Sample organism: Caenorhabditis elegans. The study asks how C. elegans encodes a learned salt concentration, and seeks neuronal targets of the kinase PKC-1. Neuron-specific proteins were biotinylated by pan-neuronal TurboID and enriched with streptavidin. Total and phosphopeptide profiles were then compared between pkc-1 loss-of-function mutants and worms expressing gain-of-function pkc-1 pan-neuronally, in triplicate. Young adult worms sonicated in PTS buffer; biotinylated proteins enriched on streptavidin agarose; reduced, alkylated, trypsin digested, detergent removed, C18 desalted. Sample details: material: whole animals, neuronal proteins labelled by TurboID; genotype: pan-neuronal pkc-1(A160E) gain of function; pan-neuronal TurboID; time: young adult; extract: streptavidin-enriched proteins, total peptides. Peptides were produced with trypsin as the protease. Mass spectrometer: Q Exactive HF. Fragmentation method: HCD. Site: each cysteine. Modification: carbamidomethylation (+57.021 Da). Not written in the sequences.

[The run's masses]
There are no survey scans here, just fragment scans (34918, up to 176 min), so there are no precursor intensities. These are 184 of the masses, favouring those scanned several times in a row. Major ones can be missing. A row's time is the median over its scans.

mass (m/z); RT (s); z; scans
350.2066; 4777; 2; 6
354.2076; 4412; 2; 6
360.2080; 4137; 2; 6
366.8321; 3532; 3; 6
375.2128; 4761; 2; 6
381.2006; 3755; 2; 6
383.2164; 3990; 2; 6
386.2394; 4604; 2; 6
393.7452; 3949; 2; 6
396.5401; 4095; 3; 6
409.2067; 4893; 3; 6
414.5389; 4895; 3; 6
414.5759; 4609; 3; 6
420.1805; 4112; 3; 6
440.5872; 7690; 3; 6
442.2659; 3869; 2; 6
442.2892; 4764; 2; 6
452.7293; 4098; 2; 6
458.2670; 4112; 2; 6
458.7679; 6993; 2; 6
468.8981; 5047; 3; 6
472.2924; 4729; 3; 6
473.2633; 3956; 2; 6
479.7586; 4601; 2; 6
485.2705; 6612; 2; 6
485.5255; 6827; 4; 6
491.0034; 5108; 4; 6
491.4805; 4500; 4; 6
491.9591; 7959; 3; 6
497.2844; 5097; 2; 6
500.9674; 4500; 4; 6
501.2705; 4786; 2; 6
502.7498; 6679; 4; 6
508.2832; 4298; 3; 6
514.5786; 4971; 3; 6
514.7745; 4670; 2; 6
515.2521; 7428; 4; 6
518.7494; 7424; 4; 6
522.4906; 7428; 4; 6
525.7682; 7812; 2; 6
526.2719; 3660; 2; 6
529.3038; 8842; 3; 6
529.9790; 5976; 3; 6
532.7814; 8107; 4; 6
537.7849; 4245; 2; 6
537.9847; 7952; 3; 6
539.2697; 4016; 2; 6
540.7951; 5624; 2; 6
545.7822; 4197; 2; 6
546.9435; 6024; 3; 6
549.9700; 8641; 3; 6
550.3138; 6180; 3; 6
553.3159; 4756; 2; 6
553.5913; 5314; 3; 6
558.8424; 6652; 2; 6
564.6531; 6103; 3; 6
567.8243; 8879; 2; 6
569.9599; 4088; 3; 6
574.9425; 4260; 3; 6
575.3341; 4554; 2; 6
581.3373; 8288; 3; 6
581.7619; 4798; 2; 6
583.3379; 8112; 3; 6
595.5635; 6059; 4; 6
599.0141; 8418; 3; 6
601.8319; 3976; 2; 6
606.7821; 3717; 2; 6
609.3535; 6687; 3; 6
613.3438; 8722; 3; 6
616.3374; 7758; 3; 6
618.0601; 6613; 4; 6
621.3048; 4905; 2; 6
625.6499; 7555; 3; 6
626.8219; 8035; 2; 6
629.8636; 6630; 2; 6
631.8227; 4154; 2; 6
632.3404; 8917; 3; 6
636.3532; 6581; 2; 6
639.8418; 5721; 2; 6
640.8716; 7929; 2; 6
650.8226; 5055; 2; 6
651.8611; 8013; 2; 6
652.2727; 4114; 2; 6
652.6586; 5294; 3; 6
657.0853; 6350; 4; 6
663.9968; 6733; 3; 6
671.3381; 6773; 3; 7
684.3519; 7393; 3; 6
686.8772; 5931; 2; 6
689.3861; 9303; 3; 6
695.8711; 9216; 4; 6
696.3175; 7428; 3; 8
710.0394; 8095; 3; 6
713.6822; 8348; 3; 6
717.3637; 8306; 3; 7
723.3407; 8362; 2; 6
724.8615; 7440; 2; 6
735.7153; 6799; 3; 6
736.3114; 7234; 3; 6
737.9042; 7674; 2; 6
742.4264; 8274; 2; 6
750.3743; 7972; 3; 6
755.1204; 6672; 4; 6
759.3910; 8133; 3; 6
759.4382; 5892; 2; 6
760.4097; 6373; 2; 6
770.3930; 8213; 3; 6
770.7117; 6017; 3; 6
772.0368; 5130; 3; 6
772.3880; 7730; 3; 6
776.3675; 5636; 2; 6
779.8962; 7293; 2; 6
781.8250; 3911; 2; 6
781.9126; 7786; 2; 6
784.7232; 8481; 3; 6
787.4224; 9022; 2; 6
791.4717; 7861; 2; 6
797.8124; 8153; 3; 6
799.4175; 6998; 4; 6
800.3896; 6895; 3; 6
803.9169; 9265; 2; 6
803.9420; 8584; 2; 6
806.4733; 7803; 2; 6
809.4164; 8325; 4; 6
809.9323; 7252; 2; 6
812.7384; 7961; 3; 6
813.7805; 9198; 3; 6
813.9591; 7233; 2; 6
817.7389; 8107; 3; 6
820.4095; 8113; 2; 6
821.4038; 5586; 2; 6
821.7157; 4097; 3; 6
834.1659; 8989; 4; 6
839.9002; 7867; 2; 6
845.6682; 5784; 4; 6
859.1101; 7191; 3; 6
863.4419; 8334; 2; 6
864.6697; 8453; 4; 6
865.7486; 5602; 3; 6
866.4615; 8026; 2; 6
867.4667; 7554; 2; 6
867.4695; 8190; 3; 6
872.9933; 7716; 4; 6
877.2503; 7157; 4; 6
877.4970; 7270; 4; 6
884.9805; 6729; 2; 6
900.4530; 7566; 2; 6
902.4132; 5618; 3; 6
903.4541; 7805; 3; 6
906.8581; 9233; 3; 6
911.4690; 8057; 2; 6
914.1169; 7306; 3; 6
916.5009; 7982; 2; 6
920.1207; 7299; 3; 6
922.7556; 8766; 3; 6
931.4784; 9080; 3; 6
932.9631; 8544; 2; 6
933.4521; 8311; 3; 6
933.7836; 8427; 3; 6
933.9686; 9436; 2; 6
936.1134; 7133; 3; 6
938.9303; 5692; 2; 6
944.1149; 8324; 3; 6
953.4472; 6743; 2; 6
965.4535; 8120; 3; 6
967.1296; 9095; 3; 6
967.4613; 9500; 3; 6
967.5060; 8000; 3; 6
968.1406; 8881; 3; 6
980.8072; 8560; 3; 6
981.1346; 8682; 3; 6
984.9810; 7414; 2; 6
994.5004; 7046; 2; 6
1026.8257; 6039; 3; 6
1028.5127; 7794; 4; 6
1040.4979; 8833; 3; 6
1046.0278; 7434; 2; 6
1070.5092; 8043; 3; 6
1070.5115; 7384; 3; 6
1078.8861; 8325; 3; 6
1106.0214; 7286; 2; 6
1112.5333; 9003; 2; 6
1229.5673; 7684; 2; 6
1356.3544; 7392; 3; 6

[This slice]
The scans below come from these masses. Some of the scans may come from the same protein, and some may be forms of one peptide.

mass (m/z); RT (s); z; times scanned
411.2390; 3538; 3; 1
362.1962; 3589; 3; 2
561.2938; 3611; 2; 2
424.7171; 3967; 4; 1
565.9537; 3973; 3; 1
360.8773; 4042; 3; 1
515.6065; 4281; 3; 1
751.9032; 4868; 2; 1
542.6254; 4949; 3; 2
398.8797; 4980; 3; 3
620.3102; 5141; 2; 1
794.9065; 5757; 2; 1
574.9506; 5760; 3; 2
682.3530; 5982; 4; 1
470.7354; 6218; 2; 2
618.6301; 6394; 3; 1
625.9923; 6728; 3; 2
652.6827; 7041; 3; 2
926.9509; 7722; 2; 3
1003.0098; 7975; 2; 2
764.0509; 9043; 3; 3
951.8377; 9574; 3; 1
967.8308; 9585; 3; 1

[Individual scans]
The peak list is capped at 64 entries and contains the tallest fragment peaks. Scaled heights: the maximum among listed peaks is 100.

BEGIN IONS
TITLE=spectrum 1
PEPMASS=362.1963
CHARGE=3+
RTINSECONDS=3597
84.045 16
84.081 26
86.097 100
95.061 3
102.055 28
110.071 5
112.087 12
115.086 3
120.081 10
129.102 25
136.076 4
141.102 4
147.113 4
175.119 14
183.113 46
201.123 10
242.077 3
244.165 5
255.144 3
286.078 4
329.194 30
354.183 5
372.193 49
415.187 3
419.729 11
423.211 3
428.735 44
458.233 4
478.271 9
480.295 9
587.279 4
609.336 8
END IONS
Proposed sequence: EVLREEGPR
Confidence in the match: 99%
From: Protein dif-1 (dif-1, Q27257)
Ion assignments: imm E-18 (84.045); imm L/I (86.097); a1 (102.055); imm R-17 (112.087); y1 (175.119); a2 (201.123); y2-17 (255.144); y3 (329.194); y6^2 (372.193); y7-18^2 (419.729); y7^2 (428.735); y4 (458.233); y8^2 (478.271); b4-18 (480.295); y5 (587.279); b5-18 (609.336)

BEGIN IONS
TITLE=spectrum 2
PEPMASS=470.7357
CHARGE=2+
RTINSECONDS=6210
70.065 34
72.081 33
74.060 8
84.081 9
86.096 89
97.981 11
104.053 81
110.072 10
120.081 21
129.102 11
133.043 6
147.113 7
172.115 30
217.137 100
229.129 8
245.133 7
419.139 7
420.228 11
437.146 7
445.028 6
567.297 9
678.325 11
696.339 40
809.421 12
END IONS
Proposed sequence: MLEFCLK
Confidence in the match: 99%
From: Striatin N-terminal domain-containing protein (cash-1, G5EE12)
Ion assignments: imm K-17 (84.081); imm L/I (86.096); imm M (104.053); imm F (120.081); y1-18 (129.102); imm C(cam) (133.043); y1 (147.113); a2 (217.137); b2 (245.133); y3 (420.228); y4 (567.297); y5-18 (678.325); y5 (696.339); y6 (809.421)

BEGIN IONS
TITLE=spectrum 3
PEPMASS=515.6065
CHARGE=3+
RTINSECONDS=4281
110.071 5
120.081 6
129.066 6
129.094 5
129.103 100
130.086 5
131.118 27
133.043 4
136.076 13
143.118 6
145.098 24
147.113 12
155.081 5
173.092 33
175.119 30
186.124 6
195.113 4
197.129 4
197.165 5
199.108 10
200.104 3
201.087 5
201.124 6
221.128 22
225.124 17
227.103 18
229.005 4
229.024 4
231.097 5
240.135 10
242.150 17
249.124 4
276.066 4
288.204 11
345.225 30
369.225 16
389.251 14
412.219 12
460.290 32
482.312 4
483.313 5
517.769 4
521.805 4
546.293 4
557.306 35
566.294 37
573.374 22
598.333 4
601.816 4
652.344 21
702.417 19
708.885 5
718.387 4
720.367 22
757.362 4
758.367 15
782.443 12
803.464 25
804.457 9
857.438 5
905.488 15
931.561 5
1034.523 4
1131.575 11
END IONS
Proposed sequence: LQTAPEGKYPDGIR
Confidence in the match: 99%
From: Protein dif-1 (dif-1, Q27257)
Ion assignments: imm Y (136.076); y1 (175.119); b2-17 (225.124); b2 (242.150); y2 (288.204); y3 (345.225); PEGK internal (412.219); y9^2 (517.769); y5 (557.306); y10^2 (566.294); y11^2 (601.816); y12^2 (652.344); y6 (720.367); y8 (905.488); y9 (1034.523); y10 (1131.575)

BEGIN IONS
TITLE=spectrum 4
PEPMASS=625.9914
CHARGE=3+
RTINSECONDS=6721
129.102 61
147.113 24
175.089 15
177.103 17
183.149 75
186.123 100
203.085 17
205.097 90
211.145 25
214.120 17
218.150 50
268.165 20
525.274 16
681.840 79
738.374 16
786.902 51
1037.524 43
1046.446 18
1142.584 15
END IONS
Proposed sequence: FGVPLGYGGPHAGFMAVAK
Confidence in the match: 90%
From: Glycine cleavage system P protein (gldc-1, Q21962)
Ion assignments: y1-18 (129.102); y1 (147.113); MA-28 internal (175.089); a2 (177.103); PL-28 internal (183.149); MA internal (203.085); b2 (205.097); PL internal (211.145); y2 (218.150); PLG internal (268.165); y14^2 (681.840); y15^2 (738.374); y16^2 (786.902); y12 (1142.584)

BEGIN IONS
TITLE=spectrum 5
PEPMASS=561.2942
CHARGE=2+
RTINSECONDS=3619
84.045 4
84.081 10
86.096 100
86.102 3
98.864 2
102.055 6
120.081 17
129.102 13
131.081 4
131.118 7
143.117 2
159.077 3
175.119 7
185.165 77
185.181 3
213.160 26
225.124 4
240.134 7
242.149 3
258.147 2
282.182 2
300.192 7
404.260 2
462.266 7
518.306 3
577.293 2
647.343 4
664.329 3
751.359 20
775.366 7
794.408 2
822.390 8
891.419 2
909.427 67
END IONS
Proposed sequence: LVSASSDSTVR
Confidence in the match: 99%
From: Striatin N-terminal domain-containing protein (cash-1, G5EE12)
Ion assignments: imm L/I (86.096); SA-28 internal (131.081); SA internal (159.077); y1 (175.119); a2 (185.165); b2 (213.160); VSA-18 internal (240.134); VSA internal (258.147); b3-18 (282.182); b3 (300.192); y4 (462.266); y5 (577.293); y6 (664.329); y7 (751.359); y8 (822.390); y9-18 (891.419); y9 (909.427)

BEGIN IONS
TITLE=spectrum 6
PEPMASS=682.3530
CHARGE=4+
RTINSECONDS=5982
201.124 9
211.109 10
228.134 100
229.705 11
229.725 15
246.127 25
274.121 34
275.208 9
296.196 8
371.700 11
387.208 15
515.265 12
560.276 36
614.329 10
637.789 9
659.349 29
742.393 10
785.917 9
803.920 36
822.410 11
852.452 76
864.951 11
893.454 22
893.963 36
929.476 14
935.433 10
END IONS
Proposed sequence: CLLQVQQAGSAGSGVHYDGPLDVVKK
Confidence in the match: 90%
From: Protein dif-1 (dif-1, Q27257)
Ion assignments: QV internal (228.134); a2 (246.127); b2 (274.121); y2 (275.208); b3 (387.208); b4 (515.265); b5 (614.329); b6 (742.393); y15^2 (785.917); y17^2 (864.951); y18^2 (893.454); y18^2 isotope (893.963)

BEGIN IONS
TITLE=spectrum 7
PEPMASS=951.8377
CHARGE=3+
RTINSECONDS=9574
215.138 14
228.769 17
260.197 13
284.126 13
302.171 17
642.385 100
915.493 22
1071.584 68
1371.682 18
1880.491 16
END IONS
Proposed sequence: TLSPGATLMAGGLAGIANWGVCIPADVLK
Confidence in the match: 90%
From: Protein dif-1 (dif-1, Q27257)
Ion assignments: b2 (215.138); y2 (260.197); PAD internal (284.126); b3 (302.171); y6 (642.385); y8 (915.493); y10 (1071.584)

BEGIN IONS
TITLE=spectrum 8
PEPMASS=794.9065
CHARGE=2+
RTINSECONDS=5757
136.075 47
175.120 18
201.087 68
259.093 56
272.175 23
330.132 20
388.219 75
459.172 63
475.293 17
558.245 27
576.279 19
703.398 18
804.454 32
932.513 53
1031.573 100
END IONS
Proposed sequence: AEEEVVQTIDQTVK
Confidence in the match: 99%
From: Uncharacterized protein R10E11.5 (R10E11.5, P34549)
Ion assignments: b2 (201.087); EE internal (259.093); b3 (330.132); b4 (459.172); y4 (475.293); b5 (558.245); y6 (703.398); y7 (804.454); y8 (932.513); y9 (1031.573)

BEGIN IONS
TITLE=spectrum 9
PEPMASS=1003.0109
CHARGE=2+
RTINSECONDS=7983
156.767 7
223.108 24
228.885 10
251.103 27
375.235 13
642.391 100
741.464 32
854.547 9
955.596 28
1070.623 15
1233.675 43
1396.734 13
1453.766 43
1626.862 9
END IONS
Proposed sequence: SYIGMGYYDTIVPAVISR
Confidence in the match: 99%
From: Glycine cleavage system P protein (gldc-1, Q21962)
Ion assignments: a2 (223.108); b2 (251.103); y3 (375.235); y6 (642.391); y7 (741.464); y8 (854.547); y9 (955.596); y10 (1070.623); y11 (1233.675); y12 (1396.734); y13 (1453.766)

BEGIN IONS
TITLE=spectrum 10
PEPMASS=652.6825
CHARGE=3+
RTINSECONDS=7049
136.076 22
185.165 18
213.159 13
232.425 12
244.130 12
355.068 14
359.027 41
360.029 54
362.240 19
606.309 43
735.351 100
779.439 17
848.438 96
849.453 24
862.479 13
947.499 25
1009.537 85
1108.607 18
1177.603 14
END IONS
Proposed sequence: KLVQYFTEVLEEDKSK
Confidence in the match: 90%
From: V-type proton ATPase subunit C (vha-11, Q9XXU9)
Ion assignments: imm Y (136.076); LV-28 internal (185.165); LV internal (213.159); DK internal (244.130); y3 (362.240); y5 (606.309); y6 (735.351); b6 (779.439); y7 (848.438); b7-18 (862.479); y8 (947.499); b8 (1009.537); b9 (1108.607); y10 (1177.603)

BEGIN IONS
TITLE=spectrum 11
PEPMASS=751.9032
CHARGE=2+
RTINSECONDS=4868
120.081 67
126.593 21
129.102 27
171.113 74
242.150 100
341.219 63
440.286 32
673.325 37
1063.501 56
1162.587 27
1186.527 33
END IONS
Proposed sequence: VAAVVVQYPNTEGR
Confidence in the match: 90%
From: Glycine cleavage system P protein (gldc-1, Q21962)
Ion assignments: b2 (171.113); b3 (242.150); b4 (341.219); b5 (440.286); y6 (673.325); y10 (1162.587)

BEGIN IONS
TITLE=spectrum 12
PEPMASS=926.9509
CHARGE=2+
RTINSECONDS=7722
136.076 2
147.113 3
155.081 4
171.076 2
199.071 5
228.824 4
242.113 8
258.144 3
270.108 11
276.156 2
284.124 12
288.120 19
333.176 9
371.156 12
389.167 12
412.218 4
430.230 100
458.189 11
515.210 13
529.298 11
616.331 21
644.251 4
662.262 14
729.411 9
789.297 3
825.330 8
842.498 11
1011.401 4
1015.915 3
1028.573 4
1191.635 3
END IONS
Proposed sequence: [Acetyl]-SSATSGEYWLISVPGEK
Confidence in the match: 99%
From: V-type proton ATPase subunit C (vha-11, Q9XXU9)
Ion assignments: imm Y (136.076); y1 (147.113); PG internal (155.081); b2-18 (199.071); y2-18 (258.144); b3-18 (270.108); y2 (276.156); PGE internal (284.124); b3 (288.120); y3 (333.176); b4-18 (371.156); b4 (389.167); y4-18 (412.218); y4 (430.230); b5-18 (458.189); b6-18 (515.210); y5 (529.298); y6 (616.331); b7-18 (644.251); b7 (662.262); y7 (729.411); b8 (825.330); y8 (842.498); b9 (1011.401); y9 (1028.573); y10 (1191.635)

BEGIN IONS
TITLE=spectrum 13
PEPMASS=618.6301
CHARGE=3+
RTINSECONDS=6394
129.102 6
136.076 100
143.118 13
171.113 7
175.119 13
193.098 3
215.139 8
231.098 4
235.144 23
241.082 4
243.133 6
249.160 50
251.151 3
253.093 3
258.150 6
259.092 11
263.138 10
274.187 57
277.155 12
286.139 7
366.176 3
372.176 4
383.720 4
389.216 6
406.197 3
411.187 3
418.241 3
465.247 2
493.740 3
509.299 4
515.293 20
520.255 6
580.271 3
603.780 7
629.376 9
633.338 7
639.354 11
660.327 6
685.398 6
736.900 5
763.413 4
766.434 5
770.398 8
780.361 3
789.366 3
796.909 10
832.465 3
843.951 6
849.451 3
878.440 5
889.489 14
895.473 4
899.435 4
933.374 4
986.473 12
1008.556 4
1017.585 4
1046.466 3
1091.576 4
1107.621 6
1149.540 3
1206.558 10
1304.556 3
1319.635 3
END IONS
Proposed sequence: YLEEIGYSEHIMDVR
Confidence in the match: 99%
From: Striatin N-terminal domain-containing protein (cash-1, G5EE12)
Ion assignments: imm Y (136.076); IG-28 internal (143.118); IG internal (171.113); y1 (175.119); LE-28 internal (215.139); EE-28 internal (231.098); EE-18 internal (241.082); LE internal (243.133); a2 (249.160); HI internal (251.151); EE internal (259.092); y2 (274.187); b2 (277.155); LEE internal (372.176); y3 (389.216); b3 (406.197); y8^2 (493.740); y4 (520.255); y10^2 (603.780); y5 (633.338); y11^2 (660.327); y6 (770.398); y13-18^2 (780.361); y13^2 (789.366); y7 (899.435); y8 (986.473); y9 (1149.540); y10 (1206.558); y11 (1319.635)

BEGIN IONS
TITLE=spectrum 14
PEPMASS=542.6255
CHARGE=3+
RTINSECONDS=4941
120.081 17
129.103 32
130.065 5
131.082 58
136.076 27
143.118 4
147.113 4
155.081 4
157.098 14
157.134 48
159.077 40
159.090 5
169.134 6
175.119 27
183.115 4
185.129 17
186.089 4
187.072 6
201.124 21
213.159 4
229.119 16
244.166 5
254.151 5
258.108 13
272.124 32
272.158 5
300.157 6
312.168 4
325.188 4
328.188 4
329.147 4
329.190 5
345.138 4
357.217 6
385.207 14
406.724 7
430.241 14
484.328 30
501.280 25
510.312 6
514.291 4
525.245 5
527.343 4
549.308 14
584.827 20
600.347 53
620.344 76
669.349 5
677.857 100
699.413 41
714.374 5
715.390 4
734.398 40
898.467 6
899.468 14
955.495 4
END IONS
Proposed sequence: SAIDAAAQEELPVRR
Confidence in the match: 99%
From: Striatin N-terminal domain-containing protein (cash-1, G5EE12)
Ion assignments: a2 (131.082); AI-28 internal (157.134); b2 (159.077); y1 (175.119); AI internal (185.129); DA internal (187.072); ID-28 internal (201.124); ID internal (229.119); a3 (244.166); b3-18 (254.151); QE internal (258.108); b3 (272.158); AID internal (300.157); AQE internal (329.147); y4-17 (510.312); y4 (527.343); y9^2 (549.308); y10^2 (584.827); y11^2 (620.344); y12-17^2 (669.349); y12^2 (677.857); y13^2 (734.398)

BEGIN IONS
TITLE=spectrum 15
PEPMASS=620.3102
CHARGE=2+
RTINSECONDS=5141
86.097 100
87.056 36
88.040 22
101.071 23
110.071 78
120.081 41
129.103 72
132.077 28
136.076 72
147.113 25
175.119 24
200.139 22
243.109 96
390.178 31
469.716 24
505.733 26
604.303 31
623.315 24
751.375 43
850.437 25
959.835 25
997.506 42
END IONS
Proposed sequence: NQFVFGSSTPR
Confidence in the match: 99%
From: Uncharacterized protein R10E11.5 (R10E11.5, P34549)
Ion assignments: a1 (87.056); imm Q (101.071); imm F (120.081); y1 (175.119); b2 (243.109); b3 (390.178); y6 (604.303); y7 (751.375); y8 (850.437); y9 (997.506)

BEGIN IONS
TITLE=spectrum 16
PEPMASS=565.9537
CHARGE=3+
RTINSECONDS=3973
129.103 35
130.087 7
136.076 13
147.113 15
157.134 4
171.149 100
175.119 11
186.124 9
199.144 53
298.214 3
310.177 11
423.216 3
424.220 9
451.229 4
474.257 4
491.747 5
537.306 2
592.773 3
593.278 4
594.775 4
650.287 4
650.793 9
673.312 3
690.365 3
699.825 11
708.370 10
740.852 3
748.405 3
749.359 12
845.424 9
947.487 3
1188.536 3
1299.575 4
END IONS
Proposed sequence: VVVVDSDHHGNINYK
Confidence in the match: 99%
From: Glycine cleavage system P protein (gldc-1, Q21962)
Ion assignments: y1-18 (129.103); y1-17 (130.087); imm Y (136.076); y1 (147.113); a2 (171.149); b2 (199.144); b3 (298.214); y2 (310.177); y7^2 (423.216); y3 (424.220); y8^2 (491.747); y4 (537.306); y10^2 (592.773); y10^2 isotope (593.278); y11^2 (650.287); y12^2 (699.825); y6 (708.370); y13-17^2 (740.852); y13^2 (749.359); y7 (845.424); y11 (1299.575)

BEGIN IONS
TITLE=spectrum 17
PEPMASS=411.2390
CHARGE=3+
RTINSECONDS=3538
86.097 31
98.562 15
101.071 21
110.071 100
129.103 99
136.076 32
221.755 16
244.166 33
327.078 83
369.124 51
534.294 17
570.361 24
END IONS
Proposed sequence: KLEYQPTKPK
Confidence in the match: 90%
From: glucuronosyltransferase (ugt-41, O16922)
Ion assignments: imm L/I (86.097); imm Q (101.071); y1-18 (129.103); imm Y (136.076); y2 (244.166); b4 (534.294); y5 (570.361)

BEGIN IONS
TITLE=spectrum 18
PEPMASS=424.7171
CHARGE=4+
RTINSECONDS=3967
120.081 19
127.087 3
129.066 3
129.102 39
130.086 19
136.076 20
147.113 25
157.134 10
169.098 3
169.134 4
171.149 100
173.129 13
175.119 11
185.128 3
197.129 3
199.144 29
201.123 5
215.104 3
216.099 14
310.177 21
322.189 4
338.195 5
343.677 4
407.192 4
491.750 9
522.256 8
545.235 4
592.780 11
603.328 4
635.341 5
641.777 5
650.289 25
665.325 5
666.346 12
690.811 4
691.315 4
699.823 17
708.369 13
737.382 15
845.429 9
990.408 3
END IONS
The same neutral mass as scan 16, in a different charge state and at about the same time. Shared peaks include scan 16's y1, y2, y6, y7, y8^2, y10^2, y11^2 and y12^2.
Proposed sequence: VVVVDSDHHGNINYK
Confidence in the match: 99%
From: Glycine cleavage system P protein (gldc-1, Q21962)
Ion assignments: y1-18 (129.102); y1-17 (130.086); imm Y (136.076); y1 (147.113); a2 (171.149); b2 (199.144); VD internal (215.104); y2 (310.177); y3-17 (407.192); y8^2 (491.750); y10^2 (592.780); y11-17^2 (641.777); y11^2 (650.289); y12-18^2 (690.811); y12-17^2 (691.315); y12^2 (699.823); y6 (708.369); y7 (845.429)

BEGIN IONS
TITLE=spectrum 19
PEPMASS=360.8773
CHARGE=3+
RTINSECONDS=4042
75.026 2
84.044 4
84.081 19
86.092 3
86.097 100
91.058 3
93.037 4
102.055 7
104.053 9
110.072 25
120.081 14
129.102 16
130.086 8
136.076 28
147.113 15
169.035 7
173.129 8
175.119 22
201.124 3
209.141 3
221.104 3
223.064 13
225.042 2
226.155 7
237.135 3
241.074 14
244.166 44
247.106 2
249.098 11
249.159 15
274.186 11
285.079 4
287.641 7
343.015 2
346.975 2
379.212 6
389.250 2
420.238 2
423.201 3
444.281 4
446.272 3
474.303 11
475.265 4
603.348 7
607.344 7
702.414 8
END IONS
Proposed sequence: LQHVESIVR
Confidence in the match: 99%
From: Exportin-7 (xpo-7, Q18476)
Ion assignments: imm E-18 (84.044); imm L/I (86.097); imm E (102.055); imm H (110.072); y1 (175.119); y2 (274.186); b3 (379.212); y7^2 (420.238); y4 (474.303); y8-18^2 (475.265); y5 (603.348); y6 (702.414)

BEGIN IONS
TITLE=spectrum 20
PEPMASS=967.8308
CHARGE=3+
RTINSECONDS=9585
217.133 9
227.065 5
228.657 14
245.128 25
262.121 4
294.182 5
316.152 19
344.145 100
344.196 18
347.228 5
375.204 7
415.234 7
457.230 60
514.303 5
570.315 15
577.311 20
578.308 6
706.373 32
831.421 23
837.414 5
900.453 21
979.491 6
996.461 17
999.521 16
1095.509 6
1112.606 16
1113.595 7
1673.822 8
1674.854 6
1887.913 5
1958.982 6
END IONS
Proposed sequence: [Acetyl]-SDVLLNFIAGGVGGSCTVIVGHPFDTVK
Confidence in the match: 90%
From: Protein dif-1 (dif-1, Q27257)
Ion assignments: PF-28 internal (217.133); b2-18 (227.065); PF internal (245.128); a3 (316.152); b3 (344.145); y3 (347.228); LNF internal (375.204); b4 (457.230); b5 (570.315); y6 (706.373); b7 (831.421); y16^2 (837.414); y8 (900.453); y20^2 (979.491); y9 (999.521); y10 (1112.606); y16 (1673.822)

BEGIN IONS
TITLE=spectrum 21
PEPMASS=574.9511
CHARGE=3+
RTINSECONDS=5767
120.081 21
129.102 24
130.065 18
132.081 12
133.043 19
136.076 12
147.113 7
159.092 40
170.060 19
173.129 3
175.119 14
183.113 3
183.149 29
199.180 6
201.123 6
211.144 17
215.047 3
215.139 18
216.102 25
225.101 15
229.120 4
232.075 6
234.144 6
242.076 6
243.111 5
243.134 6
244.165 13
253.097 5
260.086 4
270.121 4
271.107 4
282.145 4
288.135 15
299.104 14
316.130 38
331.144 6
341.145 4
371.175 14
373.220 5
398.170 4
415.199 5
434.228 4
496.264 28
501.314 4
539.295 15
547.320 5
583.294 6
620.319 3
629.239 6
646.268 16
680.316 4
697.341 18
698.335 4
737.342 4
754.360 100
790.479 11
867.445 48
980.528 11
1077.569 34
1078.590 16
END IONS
Proposed sequence: WEVACPLIGNSPHSR
Confidence in the match: 99%
From: Glycine cleavage system P protein (gldc-1, Q21962)
Ion assignments: imm C(cam) (133.043); imm W (159.092); y1 (175.119); PL-28 internal (183.149); EV-28 internal (201.123); PL internal (211.144); EV internal (229.120); AC internal (232.075); a2 (288.135); b2 (316.130); VAC internal (331.144); CPL internal (371.175); b3 (415.199); y8^2 (434.228); y4 (496.264); y10^2 (539.295); y5 (583.294); b5 (646.268); y6-17 (680.316); y6 (697.341); y7-17 (737.342); y7 (754.360); y8 (867.445); y9 (980.528)

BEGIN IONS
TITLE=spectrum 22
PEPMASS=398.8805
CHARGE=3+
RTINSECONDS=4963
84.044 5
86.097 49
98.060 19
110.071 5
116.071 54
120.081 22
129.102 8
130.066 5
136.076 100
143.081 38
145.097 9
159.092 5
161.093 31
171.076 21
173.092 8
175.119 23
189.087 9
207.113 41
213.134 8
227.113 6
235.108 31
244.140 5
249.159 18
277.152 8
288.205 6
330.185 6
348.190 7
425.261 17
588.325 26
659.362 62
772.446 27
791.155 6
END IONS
Proposed sequence: STAYLAYHLR
Confidence in the match: 99%
From: Glycine cleavage system P protein (gldc-1, Q21962)
Ion assignments: imm L/I (86.097); imm H (110.071); imm Y (136.076); TA-28 internal (145.097); a2 (161.093); b2-18 (171.076); TA internal (173.092); y1 (175.119); b2 (189.087); AY-28 internal (207.113); y3^2 (213.134); AY internal (235.108); YL-28 internal (249.159); YL internal (277.152); y2 (288.205); y5^2 (330.185); AYL internal (348.190); y3 (425.261); y4 (588.325); y5 (659.362); y6 (772.446)

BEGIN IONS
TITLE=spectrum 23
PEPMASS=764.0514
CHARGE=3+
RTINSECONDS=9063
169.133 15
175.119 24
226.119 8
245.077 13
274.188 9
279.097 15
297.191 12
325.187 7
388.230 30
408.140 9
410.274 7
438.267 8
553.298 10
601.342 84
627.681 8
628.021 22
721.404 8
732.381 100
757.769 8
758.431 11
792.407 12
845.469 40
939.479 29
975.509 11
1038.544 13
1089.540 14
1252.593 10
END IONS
Proposed sequence: AGPVLDSGIEVYDELMNVNVR
Confidence in the match: 99%
From: DeHydrogenases, Short chain (CELE_Y47G6A.22, Q8MXS8)
Ion assignments: y1 (175.119); b3 (226.119); DE internal (245.077); y2 (274.188); YD internal (279.097); a4 (297.191); b4 (325.187); y3 (388.230); YDE internal (408.140); a5 (410.274); b5 (438.267); b6 (553.298); y5 (601.342); y6 (732.381); y7 (845.469); b10 (939.479); b11 (1038.544); y9 (1089.540); y10 (1252.593)

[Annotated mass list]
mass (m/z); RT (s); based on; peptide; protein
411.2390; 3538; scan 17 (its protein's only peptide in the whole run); KLEYQPTKPK; ugt-41 (rests on one peptide)
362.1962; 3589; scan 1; EVLREEGPR; dif-1
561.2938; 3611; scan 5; LVSASSDSTVR; cash-1
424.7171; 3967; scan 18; VVVVDSDHHGNINYK; gldc-1
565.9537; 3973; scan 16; VVVVDSDHHGNINYK; gldc-1
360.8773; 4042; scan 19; LQHVESIVR; xpo-7
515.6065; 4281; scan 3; LQTAPEGKYPDGIR; dif-1
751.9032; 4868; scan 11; VAAVVVQYPNTEGR; gldc-1
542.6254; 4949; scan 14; SAIDAAAQEELPVRR; cash-1
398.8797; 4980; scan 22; STAYLAYHLR; gldc-1
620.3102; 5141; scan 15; NQFVFGSSTPR; R10E11.5
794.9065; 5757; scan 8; AEEEVVQTIDQTVK; R10E11.5
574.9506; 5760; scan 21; WEVACPLIGNSPHSR; gldc-1
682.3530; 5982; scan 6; CLLQVQQAGSAGSGVHYDGPLDVVKK; dif-1
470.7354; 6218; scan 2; MLEFCLK; cash-1
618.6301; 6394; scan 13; YLEEIGYSEHIMDVR; cash-1
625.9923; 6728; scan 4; FGVPLGYGGPHAGFMAVAK; gldc-1
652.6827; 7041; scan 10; KLVQYFTEVLEEDKSK; vha-11
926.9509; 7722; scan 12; [Acetyl]-SSATSGEYWLISVPGEK; vha-11
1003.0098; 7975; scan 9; SYIGMGYYDTIVPAVISR; gldc-1
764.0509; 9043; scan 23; AGPVLDSGIEVYDELMNVNVR; DeHydrogenases, Short chain (Q8MXS8)
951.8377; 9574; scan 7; TLSPGATLMAGGLAGIANWGVCIPADVLK; dif-1
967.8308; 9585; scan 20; [Acetyl]-SDVLLNFIAGGVGGSCTVIVGHPFDTVK; dif-1

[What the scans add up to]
- Scans 1, 3, 6, 7 and 20: 5 peptides of Protein dif-1 (dif-1, Q27257). These scans cover residues 2-29, 130-155, 202-230, 233-246 and 251-259 of its 312 residues.
- Scans 2, 5, 13 and 14: 4 peptides of Striatin N-terminal domain-containing protein (cash-1, G5EE12). These scans cover residues 81-87, 150-164, 287-301 and 481-491 of its 678 residues.
- Scans 4, 9, 11, 16, 18, 21 and 22: 6 peptides of Glycine cleavage system P protein (gldc-1, Q21962). These scans cover residues 99-116, 226-239, 287-305, 386-395, 478-492 and 642-656 of its 979 residues.
- Scans 8 and 15: 2 peptides of Uncharacterized protein R10E11.5 (R10E11.5, P34549). These scans cover residues 75-85 and 309-322 of its 444 residues.
- Scans 10 and 12: 2 peptides of V-type proton ATPase subunit C (vha-11, Q9XXU9). These scans cover residues 2-18 and 73-88 of its 384 residues.